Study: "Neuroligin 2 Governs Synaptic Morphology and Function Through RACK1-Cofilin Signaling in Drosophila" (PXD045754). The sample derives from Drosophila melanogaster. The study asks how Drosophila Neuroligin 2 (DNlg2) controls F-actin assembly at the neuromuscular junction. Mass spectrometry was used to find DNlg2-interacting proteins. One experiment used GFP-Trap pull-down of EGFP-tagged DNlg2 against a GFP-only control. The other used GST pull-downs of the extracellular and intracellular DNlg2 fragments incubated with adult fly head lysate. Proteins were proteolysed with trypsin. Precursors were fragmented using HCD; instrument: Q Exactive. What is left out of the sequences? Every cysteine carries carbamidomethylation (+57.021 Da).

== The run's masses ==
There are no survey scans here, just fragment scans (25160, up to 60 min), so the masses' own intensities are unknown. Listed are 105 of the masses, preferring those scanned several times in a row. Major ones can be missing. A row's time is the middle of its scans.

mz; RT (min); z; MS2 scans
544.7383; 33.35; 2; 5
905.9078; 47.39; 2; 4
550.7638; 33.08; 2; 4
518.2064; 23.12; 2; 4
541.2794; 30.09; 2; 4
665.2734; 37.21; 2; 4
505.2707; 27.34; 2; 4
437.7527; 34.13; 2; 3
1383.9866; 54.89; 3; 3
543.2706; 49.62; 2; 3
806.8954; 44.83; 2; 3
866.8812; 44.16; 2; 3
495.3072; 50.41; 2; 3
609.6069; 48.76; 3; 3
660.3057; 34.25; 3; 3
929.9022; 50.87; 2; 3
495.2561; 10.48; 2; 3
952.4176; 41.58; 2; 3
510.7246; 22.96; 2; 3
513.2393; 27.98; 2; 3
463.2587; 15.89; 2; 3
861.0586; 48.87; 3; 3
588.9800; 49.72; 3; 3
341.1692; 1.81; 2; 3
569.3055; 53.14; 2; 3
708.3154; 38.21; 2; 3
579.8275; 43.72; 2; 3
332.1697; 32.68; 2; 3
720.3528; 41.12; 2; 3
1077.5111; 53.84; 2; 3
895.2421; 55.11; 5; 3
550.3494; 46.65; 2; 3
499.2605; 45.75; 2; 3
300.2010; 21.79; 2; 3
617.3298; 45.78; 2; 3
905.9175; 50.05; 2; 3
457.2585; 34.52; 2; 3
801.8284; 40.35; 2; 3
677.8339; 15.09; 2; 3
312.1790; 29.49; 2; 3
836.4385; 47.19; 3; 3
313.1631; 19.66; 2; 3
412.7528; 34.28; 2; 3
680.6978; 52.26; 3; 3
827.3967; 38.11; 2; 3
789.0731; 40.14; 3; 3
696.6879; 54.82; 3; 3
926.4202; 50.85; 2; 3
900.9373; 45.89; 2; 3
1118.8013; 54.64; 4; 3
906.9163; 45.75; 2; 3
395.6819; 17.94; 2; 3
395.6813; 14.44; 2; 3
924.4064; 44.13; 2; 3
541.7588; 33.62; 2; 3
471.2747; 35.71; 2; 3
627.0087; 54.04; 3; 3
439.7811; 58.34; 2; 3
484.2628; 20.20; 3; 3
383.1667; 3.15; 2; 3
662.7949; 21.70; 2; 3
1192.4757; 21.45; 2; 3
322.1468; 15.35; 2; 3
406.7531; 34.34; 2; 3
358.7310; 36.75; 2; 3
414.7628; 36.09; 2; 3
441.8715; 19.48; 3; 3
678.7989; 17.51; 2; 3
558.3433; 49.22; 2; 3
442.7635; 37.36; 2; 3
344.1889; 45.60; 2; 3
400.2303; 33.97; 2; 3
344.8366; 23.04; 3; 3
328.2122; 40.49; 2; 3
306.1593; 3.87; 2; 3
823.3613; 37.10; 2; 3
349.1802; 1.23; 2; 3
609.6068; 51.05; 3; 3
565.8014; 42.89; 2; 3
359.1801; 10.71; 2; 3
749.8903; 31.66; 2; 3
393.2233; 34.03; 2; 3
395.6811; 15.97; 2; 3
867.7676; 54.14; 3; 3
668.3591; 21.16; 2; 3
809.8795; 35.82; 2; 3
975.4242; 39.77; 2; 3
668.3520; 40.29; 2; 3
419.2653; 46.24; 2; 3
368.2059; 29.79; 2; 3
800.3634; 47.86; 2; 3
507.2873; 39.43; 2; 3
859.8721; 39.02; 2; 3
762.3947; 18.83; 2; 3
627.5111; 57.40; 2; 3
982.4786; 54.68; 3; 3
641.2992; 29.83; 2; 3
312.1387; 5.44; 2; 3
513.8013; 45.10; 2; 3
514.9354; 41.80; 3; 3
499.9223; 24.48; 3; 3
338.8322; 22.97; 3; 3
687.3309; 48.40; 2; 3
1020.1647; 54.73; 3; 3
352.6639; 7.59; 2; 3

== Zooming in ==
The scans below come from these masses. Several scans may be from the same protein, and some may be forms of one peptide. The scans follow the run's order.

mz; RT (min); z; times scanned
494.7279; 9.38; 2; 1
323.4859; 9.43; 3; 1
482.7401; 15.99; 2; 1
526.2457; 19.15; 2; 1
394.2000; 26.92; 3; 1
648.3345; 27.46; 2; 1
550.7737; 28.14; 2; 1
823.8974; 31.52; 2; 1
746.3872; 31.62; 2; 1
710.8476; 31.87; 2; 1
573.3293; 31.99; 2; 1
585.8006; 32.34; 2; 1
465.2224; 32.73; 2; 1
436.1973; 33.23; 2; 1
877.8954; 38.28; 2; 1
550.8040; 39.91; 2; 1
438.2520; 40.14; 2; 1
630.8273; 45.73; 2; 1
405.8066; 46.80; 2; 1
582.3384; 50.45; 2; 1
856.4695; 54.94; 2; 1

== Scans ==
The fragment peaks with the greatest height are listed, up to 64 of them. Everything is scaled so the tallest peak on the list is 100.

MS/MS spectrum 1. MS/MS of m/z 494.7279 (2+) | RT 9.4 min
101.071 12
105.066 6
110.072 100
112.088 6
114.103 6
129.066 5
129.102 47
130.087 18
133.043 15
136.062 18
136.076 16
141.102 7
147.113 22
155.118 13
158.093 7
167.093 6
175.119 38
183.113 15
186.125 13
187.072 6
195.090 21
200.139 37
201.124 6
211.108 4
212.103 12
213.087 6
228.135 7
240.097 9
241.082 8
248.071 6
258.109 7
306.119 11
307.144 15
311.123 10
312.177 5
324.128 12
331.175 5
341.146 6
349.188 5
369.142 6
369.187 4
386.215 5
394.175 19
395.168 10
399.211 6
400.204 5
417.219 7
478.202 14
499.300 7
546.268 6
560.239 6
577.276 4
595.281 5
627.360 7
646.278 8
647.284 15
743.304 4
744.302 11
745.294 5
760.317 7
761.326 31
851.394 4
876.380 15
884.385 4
Interpreted peaks:
147.113 y1 +K
307.144 y2 +C
394.175 y3 +S
851.394 y8
195.090 b2 +HG
324.128 b3 +E
395.168 b4 +A
595.281 b6 +TV
129.102 y1-H2O
130.087 y1-NH3
306.119 b3-H2O
478.202 b5-H2O
577.276 b6-H2O
167.093 a2
240.097 GEA-H2O internal
258.109 GEA internal
110.072 immonium H
133.043 immonium C(cam)
Plausible peptides:
- HGEATVSCK (0.99)
From: Titin (sls, Q9I7U4)

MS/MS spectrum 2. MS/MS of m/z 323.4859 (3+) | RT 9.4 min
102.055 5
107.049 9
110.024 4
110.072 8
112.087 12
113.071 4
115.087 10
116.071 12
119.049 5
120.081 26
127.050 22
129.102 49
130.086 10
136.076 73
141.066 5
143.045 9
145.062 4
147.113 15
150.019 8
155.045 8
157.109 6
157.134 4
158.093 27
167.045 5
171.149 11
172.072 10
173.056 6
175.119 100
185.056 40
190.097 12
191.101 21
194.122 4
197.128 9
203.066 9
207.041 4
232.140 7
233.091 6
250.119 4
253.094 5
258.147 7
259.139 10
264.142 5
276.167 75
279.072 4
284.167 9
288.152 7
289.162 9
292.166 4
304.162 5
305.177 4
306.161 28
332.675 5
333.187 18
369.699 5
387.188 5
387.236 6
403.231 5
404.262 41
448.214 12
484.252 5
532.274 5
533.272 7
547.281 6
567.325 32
Interpreted peaks:
175.119 y1 +R
276.167 y2 +T
404.262 y3 +K
567.325 y4 +Y
284.167 y4 2+
369.699 y6 2+ +GN
157.109 y1-H2O
158.093 y1-NH3
259.139 y2-NH3
387.236 y3-NH3
194.122 y3-NH3 2+
332.675 y5-NH3 2+
203.066 a2
145.062 DG-CO internal
172.072 GN internal
173.056 DG internal
292.166 YK internal
112.087 immonium R-NH3
136.076 immonium Y
Plausible peptides:
- DDGNYKTR (0.99)
From: Green fluorescent protein (GFP, P42212, Aequorea victoria)

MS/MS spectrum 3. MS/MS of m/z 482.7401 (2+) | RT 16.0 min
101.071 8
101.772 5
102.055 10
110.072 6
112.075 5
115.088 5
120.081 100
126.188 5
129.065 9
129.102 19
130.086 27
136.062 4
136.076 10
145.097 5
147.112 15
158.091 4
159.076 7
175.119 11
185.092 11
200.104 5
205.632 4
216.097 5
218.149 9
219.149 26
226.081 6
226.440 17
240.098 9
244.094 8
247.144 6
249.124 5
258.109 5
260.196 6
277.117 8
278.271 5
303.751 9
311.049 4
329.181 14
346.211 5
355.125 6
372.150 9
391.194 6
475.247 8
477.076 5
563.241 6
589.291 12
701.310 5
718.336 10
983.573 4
Interpreted peaks:
147.112 y1 +K
218.149 y2 +A
346.211 y3 +Q
475.247 y4 +E
589.291 y5 +N
718.336 y6 +E
247.144 b2 +VF
129.102 y1-H2O
130.086 y1-NH3
329.181 y3-NH3
701.310 y6-NH3
219.149 a2
200.104 QA internal
216.097 EN-CO internal
226.081 EN-H2O internal
240.098 EQ-H2O internal
244.094 EN internal
249.124 FE-CO internal
258.109 EQ internal
277.117 FE internal
372.150 NEQ internal
101.071 immonium Q
102.055 immonium E
120.081 immonium F
Plausible peptides:
- VFENEQAK (0.99)
From: Titin (sls, Q9I7U4)

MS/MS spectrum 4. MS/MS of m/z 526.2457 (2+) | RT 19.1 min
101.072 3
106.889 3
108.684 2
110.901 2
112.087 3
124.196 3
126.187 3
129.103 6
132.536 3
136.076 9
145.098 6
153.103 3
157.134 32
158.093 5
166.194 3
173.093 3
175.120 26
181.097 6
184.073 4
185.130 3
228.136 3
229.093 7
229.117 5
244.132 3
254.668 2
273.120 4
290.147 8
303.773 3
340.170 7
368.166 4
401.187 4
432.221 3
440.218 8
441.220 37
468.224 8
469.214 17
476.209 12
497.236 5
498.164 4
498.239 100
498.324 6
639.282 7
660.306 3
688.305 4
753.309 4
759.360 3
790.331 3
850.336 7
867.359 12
Interpreted peaks:
175.120 y1 +R
290.147 y2 +D
476.209 y4 +GE
639.282 y5 +Y
753.309 y6 +N
867.359 y7 +N
185.130 b2 +AI
158.093 y1-NH3
273.120 y2-NH3
850.336 y7-NH3
157.134 a2
112.087 immonium R-NH3
136.076 immonium Y
Plausible peptides:
- AINNYGEDR (0.99)
From: Titin (sls, Q9I7U4)

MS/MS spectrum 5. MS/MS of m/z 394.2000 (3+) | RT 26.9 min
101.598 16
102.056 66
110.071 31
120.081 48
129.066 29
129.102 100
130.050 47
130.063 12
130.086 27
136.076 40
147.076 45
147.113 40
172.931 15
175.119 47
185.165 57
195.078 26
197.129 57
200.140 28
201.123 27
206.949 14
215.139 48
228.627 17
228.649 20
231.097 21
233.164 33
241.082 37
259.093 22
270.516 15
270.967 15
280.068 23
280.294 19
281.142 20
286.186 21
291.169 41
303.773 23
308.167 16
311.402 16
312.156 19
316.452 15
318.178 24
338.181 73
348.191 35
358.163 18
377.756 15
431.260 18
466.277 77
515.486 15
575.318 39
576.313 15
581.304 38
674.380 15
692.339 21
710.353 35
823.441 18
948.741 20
Interpreted peaks:
147.113 y1 +K
466.277 y3 +YR
581.304 y4 +D
710.353 y5 +E
823.441 y6 +L
358.163 b3 +VEE
129.102 y1-H2O
130.086 y1-NH3
286.186 y2-NH3
692.339 y5-H2O
201.123 a2
102.056 immonium E
136.076 immonium Y
Plausible peptides:
- VEELEDYRK (0.99)
From: Titin (sls, Q9I7U4)

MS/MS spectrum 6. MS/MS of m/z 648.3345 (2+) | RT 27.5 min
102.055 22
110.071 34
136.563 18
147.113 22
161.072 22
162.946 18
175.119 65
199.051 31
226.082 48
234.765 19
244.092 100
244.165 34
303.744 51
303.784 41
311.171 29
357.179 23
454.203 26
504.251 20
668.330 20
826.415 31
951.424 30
Interpreted peaks:
147.113 y1 +K
244.165 y2 +P
826.415 y7
244.092 b2 +EN
357.179 b3 +I
226.082 b2-H2O
668.330 b6-H2O
102.055 a1
454.203 STQH internal
110.071 immonium H
Plausible peptides:
- ENIIESTQHPK (0.80)
From: Titin (sls, Q9I7U4), if the peptide is right

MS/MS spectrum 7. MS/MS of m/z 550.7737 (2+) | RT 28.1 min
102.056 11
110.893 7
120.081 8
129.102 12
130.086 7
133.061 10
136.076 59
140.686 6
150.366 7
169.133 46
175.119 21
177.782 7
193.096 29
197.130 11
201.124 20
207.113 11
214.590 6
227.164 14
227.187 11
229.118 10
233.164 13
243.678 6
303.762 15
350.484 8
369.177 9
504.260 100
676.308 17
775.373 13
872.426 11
Interpreted peaks:
175.119 y1 +R
504.260 y4 +PTM
676.308 y6 +GD
775.373 y7 +V
872.426 y8 +P
229.118 b2 +VE
201.124 a2
369.177 PVGD internal
102.056 immonium E
Plausible peptides:
- VEPVGDPTMR (0.99)
From: Titin (sls, Q9I7U4)

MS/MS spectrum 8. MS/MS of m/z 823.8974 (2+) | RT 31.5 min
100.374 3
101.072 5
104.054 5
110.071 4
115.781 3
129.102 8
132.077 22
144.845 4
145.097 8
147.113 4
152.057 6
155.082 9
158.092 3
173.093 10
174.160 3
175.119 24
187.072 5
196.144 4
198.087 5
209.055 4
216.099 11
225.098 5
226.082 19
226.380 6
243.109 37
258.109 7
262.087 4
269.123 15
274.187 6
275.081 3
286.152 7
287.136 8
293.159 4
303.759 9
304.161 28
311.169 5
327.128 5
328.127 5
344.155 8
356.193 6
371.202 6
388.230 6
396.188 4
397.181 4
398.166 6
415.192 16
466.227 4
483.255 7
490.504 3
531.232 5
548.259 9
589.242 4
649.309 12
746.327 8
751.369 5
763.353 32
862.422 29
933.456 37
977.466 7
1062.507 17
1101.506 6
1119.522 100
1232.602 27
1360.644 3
Interpreted peaks:
175.119 y1 +R
274.187 y2 +V
388.230 y3 +N
548.259 y4 +C
649.309 y5 +T
763.353 y6 +N
862.422 y7 +V
933.456 y8 +A
1062.507 y9 +E
1119.522 y10 +G
1232.602 y11 +L
1360.644 y12 +Q
173.093 b2 +AT
287.136 b3 +N
415.192 b4 +Q
158.092 y1-NH3
371.202 y3-NH3
531.232 y4-NH3
746.327 y6-NH3
1101.506 y10-H2O
155.082 b2-H2O
269.123 b3-H2O
397.181 b4-H2O
398.166 b4-NH3
145.097 a2
187.072 GE internal
198.087 TN-H2O internal
216.099 TN internal
243.109 NQ internal
258.109 GEA internal
262.087 TC internal
275.081 CN internal
344.155 TNQ internal
356.193 NQL internal
101.072 immonium Q
Plausible peptides:
- ATNQLGEAVNTCNVR (0.99)
From: Titin (sls, Q9I7U4)

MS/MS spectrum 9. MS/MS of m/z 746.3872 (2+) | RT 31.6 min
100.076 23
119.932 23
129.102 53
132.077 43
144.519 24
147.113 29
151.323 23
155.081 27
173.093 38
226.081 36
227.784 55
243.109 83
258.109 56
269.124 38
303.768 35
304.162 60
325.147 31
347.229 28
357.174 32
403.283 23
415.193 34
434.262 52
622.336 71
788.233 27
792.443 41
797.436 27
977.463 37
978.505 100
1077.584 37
Interpreted peaks:
147.113 y1 +K
347.229 y3 +SL
434.262 y4 +S
622.336 y6 +ST
792.443 y8 +AV
978.505 y10 +GE
1077.584 y11 +V
173.093 b2 +AT
415.193 b4 +NQ
129.102 y1-H2O
155.081 b2-H2O
269.124 b3-H2O
243.109 NQ internal
258.109 GEA internal
357.174 VGEA internal
Plausible peptides:
- ATNQVGEAVSTSSLK (0.99)
From: Titin (sls, Q9I7U4)

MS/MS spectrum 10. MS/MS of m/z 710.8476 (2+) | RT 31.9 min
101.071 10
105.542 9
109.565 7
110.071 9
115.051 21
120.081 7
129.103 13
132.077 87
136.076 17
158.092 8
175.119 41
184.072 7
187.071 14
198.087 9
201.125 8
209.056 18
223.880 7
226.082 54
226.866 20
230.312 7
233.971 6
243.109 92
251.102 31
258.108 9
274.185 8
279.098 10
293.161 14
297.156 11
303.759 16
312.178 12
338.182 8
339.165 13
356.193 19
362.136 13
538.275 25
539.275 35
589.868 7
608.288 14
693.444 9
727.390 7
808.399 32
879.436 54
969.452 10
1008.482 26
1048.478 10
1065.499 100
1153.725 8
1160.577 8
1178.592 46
Interpreted peaks:
175.119 y1 +R
274.185 y2 +V
608.288 y5 +SCS
808.399 y7 +VT
879.436 y8 +A
1008.482 y9 +E
1065.499 y10 +G
1178.592 y11 +L
243.109 b2 +NQ
356.193 b3 +L
158.092 y1-NH3
1048.478 y10-NH3
1160.577 y11-H2O
226.082 b2-NH3
338.182 b3-H2O
339.165 b3-NH3
187.071 GE internal
201.125 VT internal
258.108 GEA internal
101.071 immonium Q
Plausible peptides:
- NQLGEAVTSCSVR (0.99)
From: Titin (sls, Q9I7U4)

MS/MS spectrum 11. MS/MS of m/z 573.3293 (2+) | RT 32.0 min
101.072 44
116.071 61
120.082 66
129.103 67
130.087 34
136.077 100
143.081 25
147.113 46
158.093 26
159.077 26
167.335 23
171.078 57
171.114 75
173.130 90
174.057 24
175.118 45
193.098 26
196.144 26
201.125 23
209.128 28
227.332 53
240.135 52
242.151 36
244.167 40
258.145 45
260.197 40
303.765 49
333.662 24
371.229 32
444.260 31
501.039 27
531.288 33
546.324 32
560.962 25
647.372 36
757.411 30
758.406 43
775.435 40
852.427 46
Interpreted peaks:
147.113 y1 +K
260.197 y2 +L
546.324 y5 +SAQ
647.372 y6 +T
775.435 y7 +Q
171.114 b2 +LG
258.145 b3 +S
371.229 b4 +I
758.406 b8
129.103 y1-H2O
130.087 y1-NH3
240.135 b3-H2O
101.072 immonium Q
Plausible peptides:
- LGSIQTSAQLK (0.99)
From: Titin (sls, Q9I7U4)

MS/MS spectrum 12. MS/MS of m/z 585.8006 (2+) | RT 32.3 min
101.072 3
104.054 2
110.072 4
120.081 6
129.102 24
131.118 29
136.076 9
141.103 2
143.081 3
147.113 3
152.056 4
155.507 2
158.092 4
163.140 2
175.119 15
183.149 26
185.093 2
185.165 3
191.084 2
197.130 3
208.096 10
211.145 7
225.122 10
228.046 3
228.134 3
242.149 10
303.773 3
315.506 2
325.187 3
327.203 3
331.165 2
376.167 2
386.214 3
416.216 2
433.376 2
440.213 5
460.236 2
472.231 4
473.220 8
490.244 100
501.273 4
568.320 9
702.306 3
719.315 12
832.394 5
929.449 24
Interpreted peaks:
175.119 y1 +R
490.244 y4 +PSM
719.315 y6 +ND
832.394 y7 +I
929.449 y8 +P
242.149 b2 +LQ
158.092 y1-NH3
376.167 y3-NH3
472.231 y4-H2O
473.220 y4-NH3
225.122 b2-NH3
183.149 PI-CO internal
185.093 PS internal
211.145 PI internal
228.134 IN internal
325.187 PIN internal
440.213 PIND internal
101.072 immonium Q
104.054 immonium M
Plausible peptides:
- LQPINDPSMR (0.99)
From: Titin (sls, Q9I7U4)

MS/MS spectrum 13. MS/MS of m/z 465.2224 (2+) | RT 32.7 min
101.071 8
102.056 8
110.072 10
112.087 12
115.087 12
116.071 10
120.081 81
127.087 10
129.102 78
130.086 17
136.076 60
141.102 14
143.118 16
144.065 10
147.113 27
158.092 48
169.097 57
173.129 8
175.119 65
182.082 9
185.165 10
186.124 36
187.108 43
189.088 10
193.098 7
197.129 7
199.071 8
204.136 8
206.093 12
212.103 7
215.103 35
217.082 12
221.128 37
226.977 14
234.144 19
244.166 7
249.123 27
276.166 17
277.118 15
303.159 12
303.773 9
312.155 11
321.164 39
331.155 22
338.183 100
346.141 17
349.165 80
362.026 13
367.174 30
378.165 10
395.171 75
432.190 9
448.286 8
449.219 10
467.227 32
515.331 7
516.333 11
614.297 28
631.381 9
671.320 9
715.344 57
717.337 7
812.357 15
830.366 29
Interpreted peaks:
175.119 y1 +R
338.183 y2 +Y
467.227 y3 +E
614.297 y4 +F
715.344 y5 +T
830.366 y6 +D
215.103 b2 +VD
158.092 y1-NH3
449.219 y3-H2O
349.165 y5-H2O 2+
812.357 y6-H2O
187.108 a2
189.088 DT-CO internal
199.071 DT-H2O internal
217.082 DT internal
221.128 TF-CO internal
249.123 TF internal
277.118 FE internal
378.165 TFE internal
102.056 immonium E
112.087 immonium R-NH3
120.081 immonium F
136.076 immonium Y
Plausible peptides:
- VDTFEYR (0.99)
From: Titin (sls, Q9I7U4)

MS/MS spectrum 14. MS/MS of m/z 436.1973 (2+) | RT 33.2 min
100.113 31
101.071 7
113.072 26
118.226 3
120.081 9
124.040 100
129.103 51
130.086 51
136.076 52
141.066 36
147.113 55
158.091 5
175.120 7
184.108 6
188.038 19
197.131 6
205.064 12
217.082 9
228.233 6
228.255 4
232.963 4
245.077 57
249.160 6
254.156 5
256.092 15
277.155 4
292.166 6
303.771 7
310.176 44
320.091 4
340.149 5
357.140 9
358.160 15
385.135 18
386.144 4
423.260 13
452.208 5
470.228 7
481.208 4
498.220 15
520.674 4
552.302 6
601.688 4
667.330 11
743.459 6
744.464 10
Interpreted peaks:
147.113 y1 +K
310.176 y2 +Y
423.260 y3 +L
552.302 y4 +E
667.330 y5 +D
205.064 b2 +GM[Oxidation]
320.091 b3 +D
129.103 y1-H2O
130.086 y1-NH3
292.166 y2-H2O
141.066 b2-CH4SO
256.092 b3-CH4SO
385.135 b4-CH4SO
498.220 b5-CH4SO
340.149 DEL-H2O internal
358.160 DEL internal
136.076 immonium Y
Plausible peptides:
- GM[Oxidation]DELYK (0.99)
From: Green fluorescent protein (GFP, P42212, Aequorea victoria)

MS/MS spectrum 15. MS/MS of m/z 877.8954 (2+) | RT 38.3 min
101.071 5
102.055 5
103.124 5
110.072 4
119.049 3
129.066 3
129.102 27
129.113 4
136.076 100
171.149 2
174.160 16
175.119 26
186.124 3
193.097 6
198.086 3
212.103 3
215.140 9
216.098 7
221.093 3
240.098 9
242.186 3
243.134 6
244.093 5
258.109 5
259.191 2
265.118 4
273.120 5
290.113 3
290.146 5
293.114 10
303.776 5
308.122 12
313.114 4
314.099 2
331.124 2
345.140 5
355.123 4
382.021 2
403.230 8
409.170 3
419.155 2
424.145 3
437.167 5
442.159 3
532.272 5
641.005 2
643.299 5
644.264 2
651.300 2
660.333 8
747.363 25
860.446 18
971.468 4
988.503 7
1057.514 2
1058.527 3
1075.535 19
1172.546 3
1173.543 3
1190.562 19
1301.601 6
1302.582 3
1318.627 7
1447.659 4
Interpreted peaks:
175.119 y1 +R
290.146 y2 +D
403.230 y3 +L
532.272 y4 +E
660.333 y5 +Q
747.363 y6 +S
860.446 y7 +L
988.503 y8 +Q
1075.535 y9 +S
1190.562 y10 +D
1318.627 y11 +Q
1447.659 y12 +E
308.122 b3 +SGY
437.167 b4 +E
273.120 y2-NH3
643.299 y5-NH3
971.468 y8-NH3
1057.514 y9-H2O
1172.546 y10-H2O
1173.543 y10-NH3
1301.601 y11-NH3
651.300 y11-NH3 2+
290.113 b3-H2O
419.155 b4-H2O
409.170 a4
193.097 GY-CO internal
198.086 SQ-H2O internal
215.140 EL-CO internal
216.098 SQ internal
221.093 GY internal
240.098 EQ-H2O internal
243.134 EL internal
244.093 QD internal
258.109 EQ internal
265.118 YE-CO internal
293.114 YE internal
313.114 QDS-H2O internal
331.124 QDS internal
345.140 SQE internal
101.071 immonium Q
102.055 immonium E
129.113 immonium R
136.076 immonium Y
1058.527 y9-H2O M+1
Plausible peptides:
- SGYEQDSQLSQELDR (0.99)
From: Titin (sls, Q9I7U4)

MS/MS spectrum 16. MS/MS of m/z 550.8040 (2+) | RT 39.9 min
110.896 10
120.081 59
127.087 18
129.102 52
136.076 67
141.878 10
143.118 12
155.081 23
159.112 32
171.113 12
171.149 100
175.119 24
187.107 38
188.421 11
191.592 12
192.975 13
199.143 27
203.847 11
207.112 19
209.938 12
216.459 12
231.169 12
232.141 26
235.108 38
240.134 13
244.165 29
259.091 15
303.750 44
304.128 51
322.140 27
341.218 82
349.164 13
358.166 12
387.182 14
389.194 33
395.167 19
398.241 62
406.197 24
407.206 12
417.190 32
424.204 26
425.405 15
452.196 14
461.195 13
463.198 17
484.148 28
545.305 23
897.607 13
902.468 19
Interpreted peaks:
244.165 y2 +PK
341.218 y3 +P
398.241 y4 +G
545.305 y5 +F
902.468 y8 +EEV
199.143 b2 +VV
129.102 y1-H2O
171.149 a2
120.081 immonium F
Plausible peptides:
- VVEEVFGPPK (0.99)
From: Titin (sls, Q9I7U4)

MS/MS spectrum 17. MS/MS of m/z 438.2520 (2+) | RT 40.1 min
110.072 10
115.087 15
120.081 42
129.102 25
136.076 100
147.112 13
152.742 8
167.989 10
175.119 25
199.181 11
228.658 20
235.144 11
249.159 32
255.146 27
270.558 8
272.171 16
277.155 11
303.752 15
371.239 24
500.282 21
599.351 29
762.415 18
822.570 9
Interpreted peaks:
175.119 y1 +R
272.171 y2 +P
371.239 y3 +V
500.282 y4 +E
599.351 y5 +V
762.415 y6 +Y
277.155 b2 +LY
255.146 y2-NH3
249.159 a2
136.076 immonium Y
Plausible peptides:
- LYVEVPR (0.99)
From: Titin (sls, Q9I7U4)

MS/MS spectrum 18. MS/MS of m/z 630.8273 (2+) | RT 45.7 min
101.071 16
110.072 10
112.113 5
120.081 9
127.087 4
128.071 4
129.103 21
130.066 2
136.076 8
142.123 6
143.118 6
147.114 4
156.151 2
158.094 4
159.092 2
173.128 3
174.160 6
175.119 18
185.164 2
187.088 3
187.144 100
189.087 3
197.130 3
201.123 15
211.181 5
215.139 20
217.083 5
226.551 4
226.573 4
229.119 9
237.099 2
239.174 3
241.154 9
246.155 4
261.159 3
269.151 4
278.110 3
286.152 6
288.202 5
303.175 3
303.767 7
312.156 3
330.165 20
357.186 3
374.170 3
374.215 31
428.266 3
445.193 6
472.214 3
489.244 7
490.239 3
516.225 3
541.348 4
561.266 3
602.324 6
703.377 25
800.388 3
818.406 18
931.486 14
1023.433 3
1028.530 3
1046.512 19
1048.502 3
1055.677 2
Interpreted peaks:
175.119 y1 +R
303.175 y2 +Q
374.215 y3 +A
489.244 y4 +D
602.324 y5 +L
703.377 y6 +T
818.406 y7 +D
931.486 y8 +L
1046.512 y9 +D
215.139 b2 +TL
330.165 b3 +D
158.094 y1-NH3
286.152 y2-NH3
357.186 y3-NH3
472.214 y4-NH3
800.388 y7-H2O
197.130 b2-H2O
312.156 b3-H2O
187.144 a2
189.087 DT-CO internal
201.123 LD-CO internal
217.083 DT internal
229.119 LD internal
445.193 DLDT internal
101.071 immonium Q
Plausible peptides:
- TLDLDTLDAQR (0.99)
From: Titin (sls, Q9I7U4)

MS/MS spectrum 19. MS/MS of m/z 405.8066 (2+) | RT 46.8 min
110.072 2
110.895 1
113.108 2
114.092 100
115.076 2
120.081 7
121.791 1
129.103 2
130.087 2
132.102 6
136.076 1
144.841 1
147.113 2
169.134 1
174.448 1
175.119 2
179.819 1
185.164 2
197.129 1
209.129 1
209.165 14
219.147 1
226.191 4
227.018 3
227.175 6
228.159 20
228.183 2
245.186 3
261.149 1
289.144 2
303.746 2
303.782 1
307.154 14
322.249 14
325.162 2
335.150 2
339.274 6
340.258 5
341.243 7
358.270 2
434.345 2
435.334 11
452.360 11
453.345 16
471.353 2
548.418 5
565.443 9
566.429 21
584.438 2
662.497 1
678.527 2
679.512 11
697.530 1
Interpreted peaks:
132.102 y1 +L
245.186 y2 +L
358.270 y3 +L
471.353 y4 +I
584.438 y5 +L
697.530 y6 +L
227.175 b2 +LL
340.258 b3 +L
453.345 b4 +I
566.429 b5 +L
679.512 b6 +L
114.092 y1-H2O
209.165 b2-H2O
322.249 b3-H2O
435.334 b4-H2O
548.418 b5-H2O
Plausible peptides:
- LLLILLL (0.35)
From: a variant or close relative of Titin (sls, Q9I7U4), if the peptide is right

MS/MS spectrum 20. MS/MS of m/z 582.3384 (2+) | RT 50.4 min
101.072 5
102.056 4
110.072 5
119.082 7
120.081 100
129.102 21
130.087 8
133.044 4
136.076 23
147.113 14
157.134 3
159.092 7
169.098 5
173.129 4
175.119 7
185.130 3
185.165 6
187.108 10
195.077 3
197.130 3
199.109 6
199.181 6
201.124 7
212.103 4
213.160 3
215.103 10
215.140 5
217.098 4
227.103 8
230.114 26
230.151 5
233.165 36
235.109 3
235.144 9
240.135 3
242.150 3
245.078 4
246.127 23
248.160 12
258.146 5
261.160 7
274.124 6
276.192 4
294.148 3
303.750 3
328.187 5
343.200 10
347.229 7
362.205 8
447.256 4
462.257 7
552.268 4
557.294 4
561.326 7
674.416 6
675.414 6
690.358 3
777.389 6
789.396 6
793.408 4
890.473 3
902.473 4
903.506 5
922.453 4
Interpreted peaks:
147.113 y1 +K
248.160 y2 +T
347.229 y3 +V
462.257 y4 +D
561.326 y5 +V
674.416 y6 +I
903.506 y8 +TQ
261.160 b2 +FI
362.205 b3 +T
129.102 y1-H2O
130.087 y1-NH3
230.151 y2-H2O
233.165 a2
173.129 VT-CO internal
185.165 IV-CO internal
187.108 VD-CO internal
197.130 IT-H2O internal
201.124 VT internal
212.103 TQ-H2O internal
213.160 IV internal
215.103 VD internal
215.140 IT internal
230.114 TQ internal
242.150 QI internal
328.187 IVD internal
343.200 ITQ internal
101.072 immonium Q
120.081 immonium F
Plausible peptides:
- FITQIVDVTK (0.99)
From: Titin (sls, Q9I7U4)

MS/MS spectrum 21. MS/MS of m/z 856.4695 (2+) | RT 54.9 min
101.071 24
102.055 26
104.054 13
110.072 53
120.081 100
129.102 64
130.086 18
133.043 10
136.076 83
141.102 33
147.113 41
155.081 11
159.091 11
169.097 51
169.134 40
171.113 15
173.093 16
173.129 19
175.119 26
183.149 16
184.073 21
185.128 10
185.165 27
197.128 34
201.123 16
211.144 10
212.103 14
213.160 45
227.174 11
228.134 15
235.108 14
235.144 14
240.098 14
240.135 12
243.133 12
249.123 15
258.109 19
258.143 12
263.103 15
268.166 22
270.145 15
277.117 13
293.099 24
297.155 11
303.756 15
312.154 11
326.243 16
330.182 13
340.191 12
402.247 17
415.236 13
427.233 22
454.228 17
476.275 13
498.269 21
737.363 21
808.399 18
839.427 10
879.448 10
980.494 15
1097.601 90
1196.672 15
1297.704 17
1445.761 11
Interpreted peaks:
175.119 y1 +R
402.247 y3 +NL
1097.601 y9
1196.672 y10 +V
1297.704 y11 +T
169.097 b2 +AP
268.166 b3 +V
415.236 b4 +F
498.269 b5-H2O
141.102 a2
454.228 PLEN internal
102.055 immonium E
120.081 immonium F
Plausible peptides:
- APVFTVPLENIENLR (0.99)
From: Titin (sls, Q9I7U4)

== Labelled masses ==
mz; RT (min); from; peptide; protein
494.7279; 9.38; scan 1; HGEATVSCK; sls
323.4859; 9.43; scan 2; DDGNYKTR; GFP
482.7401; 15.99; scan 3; VFENEQAK; sls
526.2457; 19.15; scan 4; AINNYGEDR; sls
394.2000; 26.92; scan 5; VEELEDYRK; sls
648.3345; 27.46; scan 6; ENIIESTQHPK (uncertain); sls, if the peptide is right
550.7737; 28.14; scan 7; VEPVGDPTMR; sls
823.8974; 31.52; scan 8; ATNQLGEAVNTCNVR; sls
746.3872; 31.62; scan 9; ATNQVGEAVSTSSLK; sls
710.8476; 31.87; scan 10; NQLGEAVTSCSVR; sls
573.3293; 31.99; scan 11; LGSIQTSAQLK; sls
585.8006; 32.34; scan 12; LQPINDPSMR; sls
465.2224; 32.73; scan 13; VDTFEYR; sls
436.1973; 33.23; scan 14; GM[Oxidation]DELYK; GFP
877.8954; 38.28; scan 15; SGYEQDSQLSQELDR; sls
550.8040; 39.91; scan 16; VVEEVFGPPK; sls
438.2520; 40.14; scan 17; LYVEVPR; sls
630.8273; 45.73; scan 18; TLDLDTLDAQR; sls
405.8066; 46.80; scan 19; LLLILLL (only a guess); a variant or close relative of sls, if the peptide is right
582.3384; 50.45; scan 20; FITQIVDVTK; sls
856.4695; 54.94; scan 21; APVFTVPLENIENLR; sls

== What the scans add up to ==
- Scans 1, 3, 4, 5, 7, 8, 9, 10, 11, 12, 13, 15, 16, 17, 18, 20 and 21: 17 peptides of Titin (sls, Q9I7U4). These scans cover residues 212-218, 233-247, 558-564, 865-873, 1369-1381, 2054-2064, 2166-2180, 2699-2713, 3265-3274, 3400-3414, 3562-3571, 3619-3627, 3700-3709, 3803-3812, 3887-3895, 4405-4412 and 4682-4692 of its 18141 residues. Scans 6 and 19 may belong here too.
- Scans 2 and 14: 2 peptides of Green fluorescent protein (GFP, P42212, Aequorea victoria). These scans cover residues 102-109 and 232-238 of its 238 residues.